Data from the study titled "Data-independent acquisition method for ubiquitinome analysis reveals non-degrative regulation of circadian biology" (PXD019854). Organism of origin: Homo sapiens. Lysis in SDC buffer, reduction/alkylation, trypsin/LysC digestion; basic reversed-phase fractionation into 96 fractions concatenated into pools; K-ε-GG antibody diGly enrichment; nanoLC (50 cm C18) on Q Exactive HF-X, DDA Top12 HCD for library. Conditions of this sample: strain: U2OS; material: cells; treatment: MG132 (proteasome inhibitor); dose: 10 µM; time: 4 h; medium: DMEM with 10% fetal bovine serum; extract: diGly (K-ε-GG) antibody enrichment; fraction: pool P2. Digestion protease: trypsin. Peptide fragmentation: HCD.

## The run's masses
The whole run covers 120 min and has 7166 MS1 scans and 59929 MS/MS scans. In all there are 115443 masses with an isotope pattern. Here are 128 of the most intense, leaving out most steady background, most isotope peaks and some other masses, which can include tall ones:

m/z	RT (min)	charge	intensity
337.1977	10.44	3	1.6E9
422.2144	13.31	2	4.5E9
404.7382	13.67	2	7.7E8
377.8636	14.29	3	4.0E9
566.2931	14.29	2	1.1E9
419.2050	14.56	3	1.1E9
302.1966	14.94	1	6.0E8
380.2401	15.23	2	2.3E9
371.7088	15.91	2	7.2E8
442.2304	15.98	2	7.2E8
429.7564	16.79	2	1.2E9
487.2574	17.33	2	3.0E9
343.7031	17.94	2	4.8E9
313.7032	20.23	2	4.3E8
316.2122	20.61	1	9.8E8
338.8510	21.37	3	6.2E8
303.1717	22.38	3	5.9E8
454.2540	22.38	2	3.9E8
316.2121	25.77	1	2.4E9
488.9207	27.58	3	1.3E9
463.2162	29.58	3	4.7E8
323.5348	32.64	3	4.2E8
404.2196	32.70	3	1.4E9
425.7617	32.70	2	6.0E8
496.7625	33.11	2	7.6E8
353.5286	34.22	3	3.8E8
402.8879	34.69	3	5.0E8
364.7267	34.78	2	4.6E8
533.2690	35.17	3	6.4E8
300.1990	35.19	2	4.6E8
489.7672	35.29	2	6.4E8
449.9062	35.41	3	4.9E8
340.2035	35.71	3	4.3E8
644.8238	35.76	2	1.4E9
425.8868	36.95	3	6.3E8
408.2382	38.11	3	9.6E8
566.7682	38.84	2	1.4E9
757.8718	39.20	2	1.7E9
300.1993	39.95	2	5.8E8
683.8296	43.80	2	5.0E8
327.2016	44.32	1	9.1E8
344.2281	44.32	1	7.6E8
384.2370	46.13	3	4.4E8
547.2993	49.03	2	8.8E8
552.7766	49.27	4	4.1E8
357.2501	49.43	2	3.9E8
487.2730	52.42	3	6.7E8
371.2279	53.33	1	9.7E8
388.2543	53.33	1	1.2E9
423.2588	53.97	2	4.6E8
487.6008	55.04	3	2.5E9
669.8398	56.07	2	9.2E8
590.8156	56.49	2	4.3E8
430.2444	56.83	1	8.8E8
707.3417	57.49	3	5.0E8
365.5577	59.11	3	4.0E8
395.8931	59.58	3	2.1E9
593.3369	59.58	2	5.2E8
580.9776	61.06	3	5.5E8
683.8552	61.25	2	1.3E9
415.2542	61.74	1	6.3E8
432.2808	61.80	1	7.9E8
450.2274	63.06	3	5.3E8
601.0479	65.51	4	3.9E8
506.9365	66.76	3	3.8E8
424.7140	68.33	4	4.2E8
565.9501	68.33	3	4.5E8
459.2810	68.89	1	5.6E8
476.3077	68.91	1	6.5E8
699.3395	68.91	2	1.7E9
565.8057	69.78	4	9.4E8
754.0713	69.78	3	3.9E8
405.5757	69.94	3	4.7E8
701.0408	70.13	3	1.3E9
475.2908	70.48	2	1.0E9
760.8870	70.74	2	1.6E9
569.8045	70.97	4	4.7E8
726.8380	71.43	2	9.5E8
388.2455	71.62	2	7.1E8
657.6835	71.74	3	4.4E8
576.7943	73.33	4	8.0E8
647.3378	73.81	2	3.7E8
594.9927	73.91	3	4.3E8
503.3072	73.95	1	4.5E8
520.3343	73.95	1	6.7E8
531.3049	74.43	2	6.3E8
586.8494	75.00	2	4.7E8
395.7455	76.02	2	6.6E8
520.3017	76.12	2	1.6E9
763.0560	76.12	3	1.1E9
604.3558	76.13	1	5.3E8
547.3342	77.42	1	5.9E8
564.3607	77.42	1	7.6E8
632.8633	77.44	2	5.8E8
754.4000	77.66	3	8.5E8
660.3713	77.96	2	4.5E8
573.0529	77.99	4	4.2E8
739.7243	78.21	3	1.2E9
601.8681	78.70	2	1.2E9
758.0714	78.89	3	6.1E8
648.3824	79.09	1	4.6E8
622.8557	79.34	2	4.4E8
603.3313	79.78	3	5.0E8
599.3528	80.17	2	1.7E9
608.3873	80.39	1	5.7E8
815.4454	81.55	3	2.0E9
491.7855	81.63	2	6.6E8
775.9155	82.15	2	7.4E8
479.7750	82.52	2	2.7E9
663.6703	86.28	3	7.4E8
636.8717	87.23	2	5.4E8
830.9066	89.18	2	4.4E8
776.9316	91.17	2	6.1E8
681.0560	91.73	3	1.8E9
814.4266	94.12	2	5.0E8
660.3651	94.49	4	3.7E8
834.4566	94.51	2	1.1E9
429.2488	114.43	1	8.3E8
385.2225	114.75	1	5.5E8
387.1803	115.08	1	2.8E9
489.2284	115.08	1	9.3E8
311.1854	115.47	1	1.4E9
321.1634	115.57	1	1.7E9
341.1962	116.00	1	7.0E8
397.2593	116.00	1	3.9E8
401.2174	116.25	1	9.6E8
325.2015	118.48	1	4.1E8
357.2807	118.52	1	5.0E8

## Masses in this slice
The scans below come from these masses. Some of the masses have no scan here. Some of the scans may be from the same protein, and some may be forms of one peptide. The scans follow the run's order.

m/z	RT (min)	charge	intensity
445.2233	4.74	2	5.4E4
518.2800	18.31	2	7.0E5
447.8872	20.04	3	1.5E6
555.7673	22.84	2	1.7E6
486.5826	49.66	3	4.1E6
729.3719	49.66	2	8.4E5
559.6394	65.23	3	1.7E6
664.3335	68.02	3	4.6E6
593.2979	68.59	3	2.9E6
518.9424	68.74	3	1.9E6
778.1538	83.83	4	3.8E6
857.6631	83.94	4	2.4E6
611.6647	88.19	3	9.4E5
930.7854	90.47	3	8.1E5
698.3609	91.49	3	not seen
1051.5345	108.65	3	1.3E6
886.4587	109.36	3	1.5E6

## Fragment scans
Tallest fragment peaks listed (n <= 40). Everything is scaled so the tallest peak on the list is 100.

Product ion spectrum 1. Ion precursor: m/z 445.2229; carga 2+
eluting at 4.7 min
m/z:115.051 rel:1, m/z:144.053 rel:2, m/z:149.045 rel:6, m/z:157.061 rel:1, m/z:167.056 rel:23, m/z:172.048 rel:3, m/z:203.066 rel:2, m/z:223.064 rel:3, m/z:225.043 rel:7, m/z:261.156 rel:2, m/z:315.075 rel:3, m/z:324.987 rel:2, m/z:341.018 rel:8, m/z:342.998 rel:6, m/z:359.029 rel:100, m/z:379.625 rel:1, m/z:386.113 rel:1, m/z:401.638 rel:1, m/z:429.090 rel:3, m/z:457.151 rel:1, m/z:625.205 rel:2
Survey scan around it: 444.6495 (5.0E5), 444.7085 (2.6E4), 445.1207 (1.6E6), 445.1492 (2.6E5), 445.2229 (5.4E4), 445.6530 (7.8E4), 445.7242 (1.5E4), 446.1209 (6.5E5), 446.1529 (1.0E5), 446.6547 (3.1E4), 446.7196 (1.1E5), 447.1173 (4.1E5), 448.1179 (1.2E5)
Peptide: KEDAAGGK[+114.0429] - tentative; K[+114.0429]EDAAGGK - speculative
The doubt is over which residue is modified.
Protein: Ankyrin-2 (ANK2, Q01484), if the peptide is right
Identified fragments (top candidate): 261.16: y1

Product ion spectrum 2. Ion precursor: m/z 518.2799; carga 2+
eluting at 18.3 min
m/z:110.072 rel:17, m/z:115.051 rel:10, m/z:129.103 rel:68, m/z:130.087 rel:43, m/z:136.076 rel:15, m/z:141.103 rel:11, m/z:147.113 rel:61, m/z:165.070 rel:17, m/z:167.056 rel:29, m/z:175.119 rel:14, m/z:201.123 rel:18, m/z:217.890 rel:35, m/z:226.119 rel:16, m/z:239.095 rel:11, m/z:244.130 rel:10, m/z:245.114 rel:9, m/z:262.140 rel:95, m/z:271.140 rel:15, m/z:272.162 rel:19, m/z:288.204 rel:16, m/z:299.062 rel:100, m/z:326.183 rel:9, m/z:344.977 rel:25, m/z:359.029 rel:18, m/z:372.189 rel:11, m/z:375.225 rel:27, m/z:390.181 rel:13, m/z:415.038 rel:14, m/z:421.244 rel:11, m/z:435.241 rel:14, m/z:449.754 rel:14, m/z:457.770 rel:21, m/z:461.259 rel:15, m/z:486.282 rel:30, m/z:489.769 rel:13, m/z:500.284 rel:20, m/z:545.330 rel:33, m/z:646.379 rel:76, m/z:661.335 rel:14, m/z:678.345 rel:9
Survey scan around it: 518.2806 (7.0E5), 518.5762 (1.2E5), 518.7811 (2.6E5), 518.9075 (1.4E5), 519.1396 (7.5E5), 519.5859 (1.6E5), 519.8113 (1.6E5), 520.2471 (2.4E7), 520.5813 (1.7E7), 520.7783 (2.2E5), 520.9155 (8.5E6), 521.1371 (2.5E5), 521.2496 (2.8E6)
Peptide: M[+15.9949]K[+114.0429]TGLIDK - firm
Protein: mRNA-capping enzyme (RNGTT, O60942)
Identified fragments: 147.11: y1, 262.14: y2, 375.23: y3, 545.33: y5, 646.38: y6, 390.18: b2, 661.34: b5, 129.10: y1-H2O, 130.09: y1-NH3, 244.13: y2-H2O, 245.11: y2-NH3, 326.18: b2-CH4SO, 486.28: parent-CH4SO^2+, 272.16: TGL internal

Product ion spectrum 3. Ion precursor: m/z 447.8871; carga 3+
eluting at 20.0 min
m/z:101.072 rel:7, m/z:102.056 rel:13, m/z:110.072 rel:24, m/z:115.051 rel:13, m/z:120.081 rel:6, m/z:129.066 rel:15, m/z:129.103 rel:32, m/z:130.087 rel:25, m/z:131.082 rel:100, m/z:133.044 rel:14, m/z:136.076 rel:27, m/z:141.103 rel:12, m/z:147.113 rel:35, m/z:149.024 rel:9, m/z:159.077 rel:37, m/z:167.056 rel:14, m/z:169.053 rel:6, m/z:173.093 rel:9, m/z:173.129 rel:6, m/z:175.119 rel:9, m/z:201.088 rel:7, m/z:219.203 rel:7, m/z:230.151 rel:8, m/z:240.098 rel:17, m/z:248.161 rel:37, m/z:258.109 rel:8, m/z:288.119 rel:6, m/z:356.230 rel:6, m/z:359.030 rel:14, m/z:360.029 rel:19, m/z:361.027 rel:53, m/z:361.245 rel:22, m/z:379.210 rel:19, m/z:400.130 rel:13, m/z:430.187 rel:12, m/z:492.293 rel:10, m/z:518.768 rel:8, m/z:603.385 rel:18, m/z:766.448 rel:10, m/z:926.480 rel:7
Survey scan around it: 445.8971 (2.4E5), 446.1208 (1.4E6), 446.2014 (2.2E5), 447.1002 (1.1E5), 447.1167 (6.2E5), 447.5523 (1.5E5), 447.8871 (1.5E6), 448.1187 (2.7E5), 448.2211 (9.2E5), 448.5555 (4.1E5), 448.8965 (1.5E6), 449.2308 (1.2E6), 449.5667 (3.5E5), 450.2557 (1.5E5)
Peptide: SAEQC[+57.0215]YK[+114.0429]ITK - firm
Protein: NADP-dependent malic enzyme (ME1, P48163)
Identified fragments: 147.11: y1, 248.16: y2, 361.25: y3, 603.39: y4, 766.45: y5, 926.48: y6, 159.08: b2, 288.12: b3, 129.10: y1-H2O, 130.09: y1-NH3, 230.15: y2-H2O, 518.77: y7-H2O^2+, 131.08: a2, 173.09: AE-CO internal, 201.09: AE internal, 240.10: EQ-H2O internal, 258.11: EQ internal, 356.23: K[+114.0429]I internal, 101.07: imm. Q, 102.06: imm. E, 133.04: imm. C(cam), 136.08: imm. Y

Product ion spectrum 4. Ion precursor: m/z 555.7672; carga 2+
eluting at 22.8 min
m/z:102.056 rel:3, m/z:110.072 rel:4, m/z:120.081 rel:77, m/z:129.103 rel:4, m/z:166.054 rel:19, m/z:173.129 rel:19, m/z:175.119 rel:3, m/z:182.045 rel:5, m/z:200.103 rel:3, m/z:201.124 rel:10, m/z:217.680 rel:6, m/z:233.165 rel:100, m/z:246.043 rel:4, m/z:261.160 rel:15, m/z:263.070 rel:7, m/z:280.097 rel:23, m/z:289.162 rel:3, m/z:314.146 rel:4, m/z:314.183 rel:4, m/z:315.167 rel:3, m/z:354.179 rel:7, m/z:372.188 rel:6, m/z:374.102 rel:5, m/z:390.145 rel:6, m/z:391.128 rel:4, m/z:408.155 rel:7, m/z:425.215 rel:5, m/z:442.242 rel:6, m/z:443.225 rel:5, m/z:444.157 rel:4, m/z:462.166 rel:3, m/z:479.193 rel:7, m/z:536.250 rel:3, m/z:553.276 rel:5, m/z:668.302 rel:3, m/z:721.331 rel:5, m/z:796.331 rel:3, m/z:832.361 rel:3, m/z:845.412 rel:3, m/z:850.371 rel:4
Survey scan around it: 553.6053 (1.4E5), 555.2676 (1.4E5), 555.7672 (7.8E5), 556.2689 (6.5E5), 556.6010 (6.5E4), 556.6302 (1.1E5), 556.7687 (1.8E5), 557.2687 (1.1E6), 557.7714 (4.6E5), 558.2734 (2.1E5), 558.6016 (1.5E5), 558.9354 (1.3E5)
Peptide: FIEK[+114.0429]AQNM[+15.9949] - firm
Protein: GPN-loop GTPase 1 (GPN1, Q9HCN4)
Identified fragments: 166.05: y1, 280.10: y2, 408.16: y3, 479.19: y4, 721.33: y5, 850.37: y6, 261.16: b2, 263.07: y2-NH3, 390.15: y3-H2O, 391.13: y3-NH3, 462.17: y4-NH3, 832.36: y6-H2O, 372.19: b3-H2O, 233.17: a2, 200.10: AQ internal, 314.15: AQN internal, 314.18: K[+114.0429]A internal, 425.22: EK[+114.0429]A-H2O internal, 442.24: K[+114.0429]AQ internal, 443.23: EK[+114.0429]A internal, 102.06: imm. E, 120.08: imm. F

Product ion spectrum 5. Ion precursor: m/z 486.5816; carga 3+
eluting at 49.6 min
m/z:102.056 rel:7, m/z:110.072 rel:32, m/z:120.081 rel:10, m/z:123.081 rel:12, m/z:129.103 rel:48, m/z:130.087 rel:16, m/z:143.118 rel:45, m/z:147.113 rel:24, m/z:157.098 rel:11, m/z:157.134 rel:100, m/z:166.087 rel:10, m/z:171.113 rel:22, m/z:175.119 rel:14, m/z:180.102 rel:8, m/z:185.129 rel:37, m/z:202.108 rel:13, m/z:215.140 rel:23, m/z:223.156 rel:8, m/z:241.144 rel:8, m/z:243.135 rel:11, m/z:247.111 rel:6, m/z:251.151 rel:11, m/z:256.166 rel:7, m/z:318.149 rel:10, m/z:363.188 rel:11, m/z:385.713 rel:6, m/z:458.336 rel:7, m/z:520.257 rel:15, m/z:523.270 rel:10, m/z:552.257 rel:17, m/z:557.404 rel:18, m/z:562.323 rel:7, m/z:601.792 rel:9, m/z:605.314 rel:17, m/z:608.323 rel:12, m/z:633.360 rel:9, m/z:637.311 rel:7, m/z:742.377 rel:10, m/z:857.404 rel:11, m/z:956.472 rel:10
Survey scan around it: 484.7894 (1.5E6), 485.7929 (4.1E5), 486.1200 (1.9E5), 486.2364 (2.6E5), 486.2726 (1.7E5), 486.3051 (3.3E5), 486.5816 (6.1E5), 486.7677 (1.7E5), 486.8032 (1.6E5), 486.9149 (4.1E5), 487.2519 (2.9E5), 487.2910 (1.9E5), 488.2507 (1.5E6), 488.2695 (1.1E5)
Peptide: ALAVM[+15.9949]VDHLESEK - firm
Protein: Cytoskeleton-associated protein 5 (CKAP5, Q14008)
Identified fragments: 147.11: y1, 363.19: y3, 605.31: y5, 742.38: y6, 857.40: y7, 956.47: y8, 552.26: y9^2+, 601.79: y10^2+, 637.31: y11^2+, 185.13: b2, 256.17: b3, 129.10: y1-H2O, 130.09: y1-NH3, 520.26: y9-CH4SO^2+, 157.13: a2, 143.12: AV-CO internal, 171.11: AV internal, 215.14: LE-CO internal, 223.16: HL-CO internal, 243.14: LE internal, 247.11: VM[+15.9949] internal, 251.15: HL internal, 318.15: AVM[+15.9949] internal, 102.06: imm. E, 110.07: imm. H

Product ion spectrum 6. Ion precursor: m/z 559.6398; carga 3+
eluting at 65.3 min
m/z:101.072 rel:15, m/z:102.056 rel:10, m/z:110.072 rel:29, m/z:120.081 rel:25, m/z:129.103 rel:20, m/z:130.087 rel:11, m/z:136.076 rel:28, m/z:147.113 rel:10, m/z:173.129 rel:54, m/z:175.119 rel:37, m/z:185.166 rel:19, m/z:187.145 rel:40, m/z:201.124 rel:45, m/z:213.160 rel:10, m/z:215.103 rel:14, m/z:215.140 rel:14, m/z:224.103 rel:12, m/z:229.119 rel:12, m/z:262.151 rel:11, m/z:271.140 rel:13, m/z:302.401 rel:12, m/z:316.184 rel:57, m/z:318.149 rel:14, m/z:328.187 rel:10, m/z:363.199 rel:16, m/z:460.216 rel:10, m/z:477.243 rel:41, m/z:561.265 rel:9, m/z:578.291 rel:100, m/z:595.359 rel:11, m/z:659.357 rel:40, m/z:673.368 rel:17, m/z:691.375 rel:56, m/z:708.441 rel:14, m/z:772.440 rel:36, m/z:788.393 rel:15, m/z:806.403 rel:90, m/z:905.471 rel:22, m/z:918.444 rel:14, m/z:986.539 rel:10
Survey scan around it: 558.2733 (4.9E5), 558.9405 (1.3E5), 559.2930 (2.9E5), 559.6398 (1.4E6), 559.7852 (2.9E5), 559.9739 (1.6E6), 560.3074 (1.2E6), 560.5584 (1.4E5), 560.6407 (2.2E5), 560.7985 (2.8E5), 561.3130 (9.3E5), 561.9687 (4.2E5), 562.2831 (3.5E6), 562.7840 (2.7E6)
Peptide: VK[+114.0429]M[+15.9949]GLLVDLTNTSR - firm
Protein: mRNA-capping enzyme (RNGTT, O60942)
Identified fragments: 175.12: y1, 262.15: y2, 363.20: y3, 477.24: y4, 578.29: y5, 691.38: y6, 806.40: y7, 905.47: y8, 659.36: b5, 772.44: b6, 986.54: b8, 460.22: y4-NH3, 561.27: y5-NH3, 673.37: y6-H2O, 788.39: y7-H2O, 595.36: b5-CH4SO, 708.44: b6-CH4SO, 185.17: LV-CO internal, 187.15: LT-CO internal, 201.12: DL-CO internal, 213.16: LV internal, 215.10: VD internal, 215.14: LT internal, 229.12: DL internal, 318.15: M[+15.9949]GL internal, 328.19: LVD internal

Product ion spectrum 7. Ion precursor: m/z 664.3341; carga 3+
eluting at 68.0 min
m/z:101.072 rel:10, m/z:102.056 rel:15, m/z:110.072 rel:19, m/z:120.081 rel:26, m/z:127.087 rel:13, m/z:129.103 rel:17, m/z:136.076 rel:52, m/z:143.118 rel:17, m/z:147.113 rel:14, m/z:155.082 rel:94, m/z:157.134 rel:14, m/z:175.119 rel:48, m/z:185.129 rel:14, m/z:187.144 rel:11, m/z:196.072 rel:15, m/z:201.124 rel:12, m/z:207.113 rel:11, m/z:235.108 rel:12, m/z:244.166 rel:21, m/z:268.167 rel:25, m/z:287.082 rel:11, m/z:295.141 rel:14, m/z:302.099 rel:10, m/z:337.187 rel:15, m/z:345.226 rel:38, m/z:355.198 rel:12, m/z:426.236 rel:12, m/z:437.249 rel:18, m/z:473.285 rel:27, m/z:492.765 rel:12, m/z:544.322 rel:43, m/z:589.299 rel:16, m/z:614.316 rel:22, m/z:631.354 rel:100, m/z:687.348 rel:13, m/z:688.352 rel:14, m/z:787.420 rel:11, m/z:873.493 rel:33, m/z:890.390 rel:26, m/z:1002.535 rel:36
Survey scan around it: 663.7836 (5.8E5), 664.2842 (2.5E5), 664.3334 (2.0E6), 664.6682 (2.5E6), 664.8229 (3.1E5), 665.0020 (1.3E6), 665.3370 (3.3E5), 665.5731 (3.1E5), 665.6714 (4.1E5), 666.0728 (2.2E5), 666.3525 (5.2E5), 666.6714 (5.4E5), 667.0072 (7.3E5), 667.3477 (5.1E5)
Peptide: PGLSAYADDVEK[+114.0429]SAQGIR - firm
Protein: Ectonucleoside triphosphate diphosphohydrolase 6 (ENTPD6, O75354)
Identified fragments: 175.12: y1, 345.23: y3, 473.29: y4, 544.32: y5, 631.35: y6, 873.49: y7, 437.25: y7^2+, 1002.54: y8, 155.08: b2, 268.17: b3, 355.20: b4, 426.24: b5, 589.30: b6, 890.39: b9, 492.77: y8-H2O^2+, 337.19: b4-H2O, 127.09: a2, 201.12: LS internal, 207.11: AY-CO internal, 235.11: AY internal, 302.10: ADD internal, 101.07: imm. Q, 102.06: imm. E, 136.08: imm. Y

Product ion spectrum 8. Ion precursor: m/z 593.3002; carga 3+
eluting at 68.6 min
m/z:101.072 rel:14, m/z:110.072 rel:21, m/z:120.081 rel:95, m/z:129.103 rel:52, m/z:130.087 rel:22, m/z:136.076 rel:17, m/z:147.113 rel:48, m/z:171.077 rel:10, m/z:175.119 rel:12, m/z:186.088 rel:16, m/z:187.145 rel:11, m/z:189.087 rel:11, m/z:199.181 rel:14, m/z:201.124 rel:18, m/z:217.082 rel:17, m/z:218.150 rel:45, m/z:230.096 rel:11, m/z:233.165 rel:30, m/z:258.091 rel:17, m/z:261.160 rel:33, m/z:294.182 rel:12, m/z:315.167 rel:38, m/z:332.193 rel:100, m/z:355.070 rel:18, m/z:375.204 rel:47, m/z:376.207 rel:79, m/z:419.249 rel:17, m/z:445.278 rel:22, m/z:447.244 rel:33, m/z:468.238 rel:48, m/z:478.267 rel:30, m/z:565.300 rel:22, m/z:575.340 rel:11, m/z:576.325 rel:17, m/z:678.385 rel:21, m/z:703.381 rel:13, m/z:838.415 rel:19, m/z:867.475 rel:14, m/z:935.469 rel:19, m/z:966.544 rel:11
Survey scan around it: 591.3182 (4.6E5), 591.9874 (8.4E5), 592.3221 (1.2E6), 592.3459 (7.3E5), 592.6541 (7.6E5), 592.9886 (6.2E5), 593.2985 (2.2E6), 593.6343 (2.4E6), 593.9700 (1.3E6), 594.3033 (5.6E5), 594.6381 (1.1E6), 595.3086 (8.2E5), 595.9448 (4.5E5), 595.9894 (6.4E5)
Peptide: DGK[+114.0429]ELVSPC[+57.0215]LSPSFK - firm
Protein: Ectonucleoside triphosphate diphosphohydrolase 6 (ENTPD6, O75354)
Identified fragments: 147.11: y1, 294.18: y2, 478.27: y4, 565.30: y5, 678.39: y6, 838.42: y7, 935.47: y8, 468.24: y8^2+, 129.10: y1-H2O, 130.09: y1-NH3, 120.08: imm. F

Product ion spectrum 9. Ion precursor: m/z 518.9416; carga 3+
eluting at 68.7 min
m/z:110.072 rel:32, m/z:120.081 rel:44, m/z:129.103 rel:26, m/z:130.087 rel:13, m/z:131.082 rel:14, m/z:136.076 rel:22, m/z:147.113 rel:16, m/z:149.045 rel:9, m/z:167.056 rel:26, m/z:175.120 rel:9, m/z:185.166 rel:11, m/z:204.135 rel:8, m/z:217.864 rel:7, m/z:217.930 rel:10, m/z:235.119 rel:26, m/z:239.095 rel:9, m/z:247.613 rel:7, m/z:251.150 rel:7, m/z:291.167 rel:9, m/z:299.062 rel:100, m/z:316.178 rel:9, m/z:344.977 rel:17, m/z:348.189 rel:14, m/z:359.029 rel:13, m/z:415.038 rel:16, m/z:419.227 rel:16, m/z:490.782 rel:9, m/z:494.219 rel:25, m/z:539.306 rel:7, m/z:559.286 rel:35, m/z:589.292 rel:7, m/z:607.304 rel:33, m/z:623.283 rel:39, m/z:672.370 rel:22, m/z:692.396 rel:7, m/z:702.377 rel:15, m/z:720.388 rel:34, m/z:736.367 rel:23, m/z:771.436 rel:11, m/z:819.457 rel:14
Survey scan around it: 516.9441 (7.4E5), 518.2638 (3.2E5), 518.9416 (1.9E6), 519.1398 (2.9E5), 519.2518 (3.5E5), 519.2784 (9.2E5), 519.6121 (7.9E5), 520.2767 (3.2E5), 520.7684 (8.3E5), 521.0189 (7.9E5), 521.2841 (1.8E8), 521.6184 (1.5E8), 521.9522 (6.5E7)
Peptide: HPVC[+57.0215]LLVLGM[+15.9949]AGSGK - firm
Protein: GPN-loop GTPase 1 (GPN1, Q9HCN4)
Identified fragments: 147.11: y1, 204.14: y2, 291.17: y3, 348.19: y4, 419.23: y5, 623.28: y7, 736.37: y8, 235.12: b2, 494.22: b4, 247.61: b4^2+, 607.30: b5, 720.39: b6, 819.46: b7, 129.10: y1-H2O, 130.09: y1-NH3, 559.29: y7-CH4SO, 672.37: y8-CH4SO, 771.44: y9-CH4SO, 316.18: b3-H2O, 589.29: b5-H2O, 702.38: b6-H2O, 692.40: a6, 110.07: imm. H

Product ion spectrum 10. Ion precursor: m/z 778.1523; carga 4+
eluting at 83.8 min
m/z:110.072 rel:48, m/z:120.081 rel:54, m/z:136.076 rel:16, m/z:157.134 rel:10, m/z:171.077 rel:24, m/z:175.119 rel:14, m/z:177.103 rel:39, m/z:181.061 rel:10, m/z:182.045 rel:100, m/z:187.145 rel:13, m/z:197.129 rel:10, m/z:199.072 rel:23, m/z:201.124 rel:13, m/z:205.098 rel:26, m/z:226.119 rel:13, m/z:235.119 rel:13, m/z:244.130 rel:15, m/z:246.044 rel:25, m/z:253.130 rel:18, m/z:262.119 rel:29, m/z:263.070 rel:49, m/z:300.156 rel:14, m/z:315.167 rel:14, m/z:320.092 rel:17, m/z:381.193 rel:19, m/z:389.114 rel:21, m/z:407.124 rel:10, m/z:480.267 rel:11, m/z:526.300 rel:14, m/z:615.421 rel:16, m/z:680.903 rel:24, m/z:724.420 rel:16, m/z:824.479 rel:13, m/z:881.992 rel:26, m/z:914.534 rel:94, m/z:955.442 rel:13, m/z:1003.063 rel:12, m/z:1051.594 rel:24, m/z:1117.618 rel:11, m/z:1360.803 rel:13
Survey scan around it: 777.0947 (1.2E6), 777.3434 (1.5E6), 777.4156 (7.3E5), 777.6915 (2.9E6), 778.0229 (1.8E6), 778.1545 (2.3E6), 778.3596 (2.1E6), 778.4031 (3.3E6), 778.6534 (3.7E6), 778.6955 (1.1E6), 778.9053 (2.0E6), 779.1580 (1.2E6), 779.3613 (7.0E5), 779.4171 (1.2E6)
Peptide: DM[+15.9949]GSVALDAGTAK[+114.0429]DSLSPVLHPSDLILTR - good
Protein: GPN-loop GTPase 1 (GPN1, Q9HCN4)
Identified fragments: 175.12: y1, 615.42: y5, 914.53: y8, 1051.59: y9, 526.30: y9^2+, 1360.80: y12, 680.90: y12^2+, 724.42: y13^2+, 824.48: y15^2+, 881.99: y16^2+, 1003.06: y17^2+, 1117.62: y20^2+, 263.07: b2, 320.09: b3, 407.12: b4, 199.07: b2-CH4SO, 389.11: b4-H2O, 197.13: PV internal, 201.12: SL internal, 226.12: GSV-H2O internal, 235.12: HP internal, 244.13: GSV internal, 300.16: ALD internal, 315.17: GSVA internal, 110.07: imm. H

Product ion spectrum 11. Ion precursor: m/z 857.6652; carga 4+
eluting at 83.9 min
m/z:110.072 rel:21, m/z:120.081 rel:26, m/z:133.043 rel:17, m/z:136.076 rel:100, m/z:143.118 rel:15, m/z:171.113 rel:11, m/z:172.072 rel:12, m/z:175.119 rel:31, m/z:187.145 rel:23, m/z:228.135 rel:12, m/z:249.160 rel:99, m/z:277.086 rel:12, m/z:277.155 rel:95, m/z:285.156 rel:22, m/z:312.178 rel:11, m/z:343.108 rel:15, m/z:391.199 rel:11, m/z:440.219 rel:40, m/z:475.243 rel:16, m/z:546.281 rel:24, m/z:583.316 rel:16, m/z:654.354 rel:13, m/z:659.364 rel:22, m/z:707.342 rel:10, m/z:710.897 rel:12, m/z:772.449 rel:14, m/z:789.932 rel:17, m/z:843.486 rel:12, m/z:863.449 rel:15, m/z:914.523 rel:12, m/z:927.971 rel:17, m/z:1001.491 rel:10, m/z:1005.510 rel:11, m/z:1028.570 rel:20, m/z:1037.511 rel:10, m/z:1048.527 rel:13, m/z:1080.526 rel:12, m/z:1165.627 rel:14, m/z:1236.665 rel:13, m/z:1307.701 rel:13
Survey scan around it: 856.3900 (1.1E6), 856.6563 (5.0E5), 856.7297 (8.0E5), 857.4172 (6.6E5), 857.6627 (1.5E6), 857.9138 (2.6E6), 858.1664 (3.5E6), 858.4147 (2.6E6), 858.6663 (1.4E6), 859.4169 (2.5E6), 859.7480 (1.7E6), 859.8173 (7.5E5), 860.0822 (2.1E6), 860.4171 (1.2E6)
Peptide: LYYLNGIEC[+57.0215]AASAM[+15.9949]EM[+15.9949]SAIAAHNAALLAYHR - firm
Protein: Prenylcysteine oxidase 1 (PCYOX1, Q9UHG3)
Identified fragments: 175.12: y1, 312.18: y2, 475.24: y3, 546.28: y4, 659.36: y5, 772.45: y6, 843.49: y7, 914.52: y8, 1028.57: y9, 1165.63: y10, 583.32: y10^2+, 1236.67: y11, 1307.70: y12, 654.35: y12^2+, 710.90: y13^2+, 789.93: y15^2+, 863.45: y16^2+, 927.97: y17^2+, 1001.49: y18^2+, 1080.53: y20^2+, 277.16: b2, 440.22: b3, 1048.53: y20-CH4SO^2+, 707.34: b6-NH3, 249.16: a2, 143.12: GI-CO internal, 171.11: GI internal, 172.07: NG internal, 228.14: LN internal, 277.09: M[+15.9949]E internal, 285.16: LNG internal, 391.20: YLN internal, 110.07: imm. H, 133.04: imm. C(cam), 136.08: imm. Y

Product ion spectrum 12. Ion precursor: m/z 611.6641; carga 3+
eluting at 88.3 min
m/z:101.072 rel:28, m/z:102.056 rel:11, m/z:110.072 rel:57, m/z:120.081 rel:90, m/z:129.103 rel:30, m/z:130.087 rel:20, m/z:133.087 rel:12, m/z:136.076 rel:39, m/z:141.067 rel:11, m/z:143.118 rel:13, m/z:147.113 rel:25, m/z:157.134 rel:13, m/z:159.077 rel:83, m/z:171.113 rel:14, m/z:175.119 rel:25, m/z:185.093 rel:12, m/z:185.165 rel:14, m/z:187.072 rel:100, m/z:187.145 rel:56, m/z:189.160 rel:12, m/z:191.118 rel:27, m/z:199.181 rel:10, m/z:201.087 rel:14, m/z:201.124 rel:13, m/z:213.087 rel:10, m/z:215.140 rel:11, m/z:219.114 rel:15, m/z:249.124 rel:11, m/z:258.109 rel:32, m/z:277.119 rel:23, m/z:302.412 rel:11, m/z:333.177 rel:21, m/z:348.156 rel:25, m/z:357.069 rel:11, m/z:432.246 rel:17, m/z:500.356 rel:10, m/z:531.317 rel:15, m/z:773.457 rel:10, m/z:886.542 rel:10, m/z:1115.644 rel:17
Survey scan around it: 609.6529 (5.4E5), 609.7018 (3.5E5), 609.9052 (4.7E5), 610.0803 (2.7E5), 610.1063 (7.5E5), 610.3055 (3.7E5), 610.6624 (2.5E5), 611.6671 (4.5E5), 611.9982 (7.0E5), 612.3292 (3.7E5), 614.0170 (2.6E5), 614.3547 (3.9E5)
Peptide: DAAFEALGTALK[+114.0429]VVGEK - firm
Protein: Cytoskeleton-associated protein 5 (CKAP5, Q14008)
Identified fragments: 147.11: y1, 333.18: y3, 432.25: y4, 531.32: y5, 773.46: y6, 886.54: y7, 1115.64: y10, 187.07: b2, 258.11: b3, 129.10: y1-H2O, 130.09: y1-NH3, 159.08: a2, 143.12: LG-CO internal, 171.11: LG internal, 191.12: AF-CO internal, 201.09: EA internal, 219.11: AF internal, 249.12: FE-CO internal, 277.12: FE internal, 348.16: AFE internal, 102.06: imm. E, 120.08: imm. F

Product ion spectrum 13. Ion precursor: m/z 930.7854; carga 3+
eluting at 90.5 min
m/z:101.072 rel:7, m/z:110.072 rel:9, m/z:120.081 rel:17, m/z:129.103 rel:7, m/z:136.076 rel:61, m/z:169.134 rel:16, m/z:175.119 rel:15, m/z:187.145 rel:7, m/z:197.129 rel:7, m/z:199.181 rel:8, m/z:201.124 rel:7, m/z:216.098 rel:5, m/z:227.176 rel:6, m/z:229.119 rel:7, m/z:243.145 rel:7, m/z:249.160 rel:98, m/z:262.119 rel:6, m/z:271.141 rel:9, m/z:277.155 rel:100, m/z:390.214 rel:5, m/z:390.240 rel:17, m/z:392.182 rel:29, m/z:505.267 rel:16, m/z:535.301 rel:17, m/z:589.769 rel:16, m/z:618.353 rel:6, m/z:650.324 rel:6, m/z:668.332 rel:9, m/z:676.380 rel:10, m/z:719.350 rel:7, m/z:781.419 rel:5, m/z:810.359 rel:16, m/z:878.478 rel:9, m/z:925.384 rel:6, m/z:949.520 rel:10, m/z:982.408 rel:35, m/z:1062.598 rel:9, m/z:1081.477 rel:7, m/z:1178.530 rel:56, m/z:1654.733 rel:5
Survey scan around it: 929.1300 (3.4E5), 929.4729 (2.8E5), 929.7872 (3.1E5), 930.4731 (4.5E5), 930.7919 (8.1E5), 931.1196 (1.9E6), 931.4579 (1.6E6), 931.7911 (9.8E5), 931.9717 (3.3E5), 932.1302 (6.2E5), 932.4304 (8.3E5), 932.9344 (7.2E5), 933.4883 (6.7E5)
Peptide: YLIYDIIK[+114.0429]FNSQPVGDC[+57.0215]DFNVR - good
Protein: mRNA-capping enzyme (RNGTT, O60942)
Identified fragments: 175.12: y1, 535.30: y4, 650.32: y5, 810.36: y6, 925.38: y7, 982.41: y8, 1081.48: y9, 1178.53: y10, 589.77: y10^2+, 1654.73: y14, 277.16: b2, 390.24: b3, 668.33: b5, 781.42: b6, 249.16: a2, 169.13: PV-CO internal, 197.13: PV internal, 199.18: LI-CO internal, 201.12: DI-CO internal, 216.10: SQ internal, 227.18: LI internal, 229.12: DI internal, 262.12: FN internal, 390.21: K[+114.0429]F internal, 392.18: IYD internal, 505.27: LIYD internal, 101.07: imm. Q, 120.08: imm. F, 136.08: imm. Y

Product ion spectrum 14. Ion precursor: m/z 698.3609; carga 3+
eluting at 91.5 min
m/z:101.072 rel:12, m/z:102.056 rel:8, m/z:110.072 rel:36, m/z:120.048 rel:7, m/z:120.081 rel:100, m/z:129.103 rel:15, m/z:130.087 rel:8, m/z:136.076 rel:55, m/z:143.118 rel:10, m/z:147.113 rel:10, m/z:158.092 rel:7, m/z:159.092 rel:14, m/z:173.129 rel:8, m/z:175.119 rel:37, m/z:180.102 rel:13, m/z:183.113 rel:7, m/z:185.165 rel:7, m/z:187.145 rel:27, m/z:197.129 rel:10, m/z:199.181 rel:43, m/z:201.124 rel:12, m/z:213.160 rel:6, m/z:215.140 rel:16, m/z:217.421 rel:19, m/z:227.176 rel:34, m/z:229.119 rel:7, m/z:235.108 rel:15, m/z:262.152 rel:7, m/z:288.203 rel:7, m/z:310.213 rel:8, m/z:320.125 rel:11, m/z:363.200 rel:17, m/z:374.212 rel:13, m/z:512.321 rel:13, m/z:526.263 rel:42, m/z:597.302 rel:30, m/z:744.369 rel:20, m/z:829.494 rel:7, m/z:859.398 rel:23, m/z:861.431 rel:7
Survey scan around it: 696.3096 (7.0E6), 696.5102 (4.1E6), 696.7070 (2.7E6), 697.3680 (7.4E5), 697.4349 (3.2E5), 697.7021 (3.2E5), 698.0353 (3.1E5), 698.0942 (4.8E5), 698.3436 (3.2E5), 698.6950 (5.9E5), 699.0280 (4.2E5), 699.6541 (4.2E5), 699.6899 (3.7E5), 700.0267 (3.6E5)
Peptide: none found

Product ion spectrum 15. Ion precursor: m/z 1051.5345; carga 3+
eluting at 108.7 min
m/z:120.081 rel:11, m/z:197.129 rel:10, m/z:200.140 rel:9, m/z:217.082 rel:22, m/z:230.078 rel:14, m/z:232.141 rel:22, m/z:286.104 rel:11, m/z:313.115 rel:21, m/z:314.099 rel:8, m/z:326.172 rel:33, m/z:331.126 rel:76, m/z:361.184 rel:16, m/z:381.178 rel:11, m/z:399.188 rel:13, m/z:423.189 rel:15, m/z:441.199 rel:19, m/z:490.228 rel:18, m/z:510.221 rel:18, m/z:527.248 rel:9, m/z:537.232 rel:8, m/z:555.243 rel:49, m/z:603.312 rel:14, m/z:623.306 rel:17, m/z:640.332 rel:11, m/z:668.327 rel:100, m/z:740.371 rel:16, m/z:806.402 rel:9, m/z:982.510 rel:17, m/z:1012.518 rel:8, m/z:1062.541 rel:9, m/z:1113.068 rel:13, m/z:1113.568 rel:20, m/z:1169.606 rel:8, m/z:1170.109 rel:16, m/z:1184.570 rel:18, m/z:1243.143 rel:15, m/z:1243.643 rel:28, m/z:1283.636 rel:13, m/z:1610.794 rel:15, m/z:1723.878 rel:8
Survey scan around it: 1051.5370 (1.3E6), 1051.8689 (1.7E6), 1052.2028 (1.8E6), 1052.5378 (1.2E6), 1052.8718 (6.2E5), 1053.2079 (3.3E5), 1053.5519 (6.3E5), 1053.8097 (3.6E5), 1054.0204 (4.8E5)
Peptide: [-17.0265]-QITDNIFLTTAEVIAQQVSDK[+114.0429]HLEEGR - firm
Protein: NADP-dependent malic enzyme (ME1, P48163)
Identified fragments: 232.14: y2, 361.18: y3, 490.23: y4, 603.31: y5, 740.37: y6, 982.51: y7, 1184.57: y9, 1283.64: y10, 1610.79: y13, 1723.88: y14, 1062.54: y18^2+, 1113.07: y19^2+, 1169.61: y20^2+, 1243.14: y21^2+, 326.17: b3, 441.20: b4, 555.24: b5, 668.33: b6, 423.19: b4-H2O, 537.23: b5-H2O, 197.13: a2, 527.25: a5, 640.33: a6, 217.08: TD internal, 230.08: DN internal, 313.12: TDN-H2O internal, 331.13: TDN internal, 120.08: imm. F, 1113.57: y19^2+ iso1, 1170.11: y20^2+ iso1, 1243.64: y21^2+ iso1

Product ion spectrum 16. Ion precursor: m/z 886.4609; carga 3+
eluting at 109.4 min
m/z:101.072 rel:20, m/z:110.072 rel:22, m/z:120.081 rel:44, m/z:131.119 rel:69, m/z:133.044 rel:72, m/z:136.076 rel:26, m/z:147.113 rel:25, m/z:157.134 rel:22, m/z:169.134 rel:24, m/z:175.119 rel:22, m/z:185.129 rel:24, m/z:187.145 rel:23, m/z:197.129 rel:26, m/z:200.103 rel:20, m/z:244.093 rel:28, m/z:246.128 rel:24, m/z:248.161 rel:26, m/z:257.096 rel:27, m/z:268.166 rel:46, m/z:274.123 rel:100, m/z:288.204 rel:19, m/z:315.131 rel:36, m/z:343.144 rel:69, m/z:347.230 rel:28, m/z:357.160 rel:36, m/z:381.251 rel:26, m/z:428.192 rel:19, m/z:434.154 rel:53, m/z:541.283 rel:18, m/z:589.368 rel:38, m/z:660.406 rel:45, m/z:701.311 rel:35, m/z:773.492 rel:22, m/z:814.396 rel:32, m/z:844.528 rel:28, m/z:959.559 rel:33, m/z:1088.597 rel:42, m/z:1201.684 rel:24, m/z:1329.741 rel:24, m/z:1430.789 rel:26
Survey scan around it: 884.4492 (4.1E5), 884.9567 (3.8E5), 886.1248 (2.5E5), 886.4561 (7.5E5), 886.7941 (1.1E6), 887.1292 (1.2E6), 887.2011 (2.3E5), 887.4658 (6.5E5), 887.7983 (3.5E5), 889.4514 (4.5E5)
Peptide: LC[+57.0215]C[+57.0215]PVALAQDVTGALEDALAK[+114.0429]VTK - firm
Protein: Conserved oligomeric Golgi complex subunit 8 (COG8, Q96MW5)
Identified fragments: 147.11: y1, 248.16: y2, 347.23: y3, 589.37: y4, 660.41: y5, 773.49: y6, 844.53: y7, 959.56: y8, 1088.60: y9, 1201.68: y10, 1329.74: y12, 1430.79: y13, 274.12: b2, 434.15: b3, 701.31: b6, 814.40: b7, 246.13: a2, 157.13: AL-CO internal, 169.13: PV-CO internal, 185.13: AL internal, 197.13: PV internal, 200.10: AQ internal, 244.09: QD internal, 268.17: PVA internal, 315.13: AQD internal, 357.16: C[+57.0215]PV internal, 381.25: PVAL internal, 101.07: imm. Q, 133.04: imm. C(cam)

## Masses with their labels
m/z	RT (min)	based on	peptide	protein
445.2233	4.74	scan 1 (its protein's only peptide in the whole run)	KEDAAGGK[+114.0429] (only a guess)	ANK2, if the peptide is right (rests on one peptide)
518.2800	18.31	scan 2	M[+15.9949]K[+114.0429]TGLIDK	RNGTT
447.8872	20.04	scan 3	SAEQC[+57.0215]YK[+114.0429]ITK	ME1
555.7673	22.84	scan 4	FIEK[+114.0429]AQNM[+15.9949]	GPN1
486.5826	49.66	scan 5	ALAVM[+15.9949]VDHLESEK	CKAP5
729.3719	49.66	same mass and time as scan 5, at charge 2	ALAVM[+15.9949]VDHLESEK	CKAP5
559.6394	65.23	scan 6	VK[+114.0429]M[+15.9949]GLLVDLTNTSR	RNGTT
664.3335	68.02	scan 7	PGLSAYADDVEK[+114.0429]SAQGIR	ENTPD6
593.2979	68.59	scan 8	DGK[+114.0429]ELVSPC[+57.0215]LSPSFK	ENTPD6
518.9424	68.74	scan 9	HPVC[+57.0215]LLVLGM[+15.9949]AGSGK	GPN1
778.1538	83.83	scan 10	DM[+15.9949]GSVALDAGTAK[+114.0429]DSLSPVLHPSDLILTR	GPN1
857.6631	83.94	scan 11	LYYLNGIEC[+57.0215]AASAM[+15.9949]EM[+15.9949]SAIAAHNAALLAYHR	PCYOX1
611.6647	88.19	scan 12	DAAFEALGTALK[+114.0429]VVGEK	CKAP5
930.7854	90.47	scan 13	YLIYDIIK[+114.0429]FNSQPVGDC[+57.0215]DFNVR	RNGTT
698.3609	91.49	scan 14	unknown	-
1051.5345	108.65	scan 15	[-17.0265]-QITDNIFLTTAEVIAQQVSDK[+114.0429]HLEEGR	ME1
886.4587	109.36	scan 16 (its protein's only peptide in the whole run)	LC[+57.0215]C[+57.0215]PVALAQDVTGALEDALAK[+114.0429]VTK	COG8 (rests on one peptide)

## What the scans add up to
- Scans 2, 6 and 13: 3 peptides of mRNA-capping enzyme (RNGTT, O60942). These scans cover residues 59-72, 359-380 and 396-403 of its 597 residues.
- Scans 3 and 15: 2 peptides of NADP-dependent malic enzyme (ME1, P48163). These scans cover residues 416-425 and 472-498 of its 572 residues.
- Scans 4, 9 and 10: 3 peptides of GPN-loop GTPase 1 (GPN1, Q9HCN4). These scans cover residues 18-32, 108-115 and 298-326 of its 374 residues.
- Scans 5 and 12: 2 peptides of Cytoskeleton-associated protein 5 (CKAP5, Q14008). These scans cover residues 457-473 and 1223-1235 of its 2032 residues.
- Scans 7 and 8: 2 peptides of Ectonucleoside triphosphate diphosphohydrolase 6 (ENTPD6, O75354). These scans cover residues 140-157 and 317-331 of its 484 residues.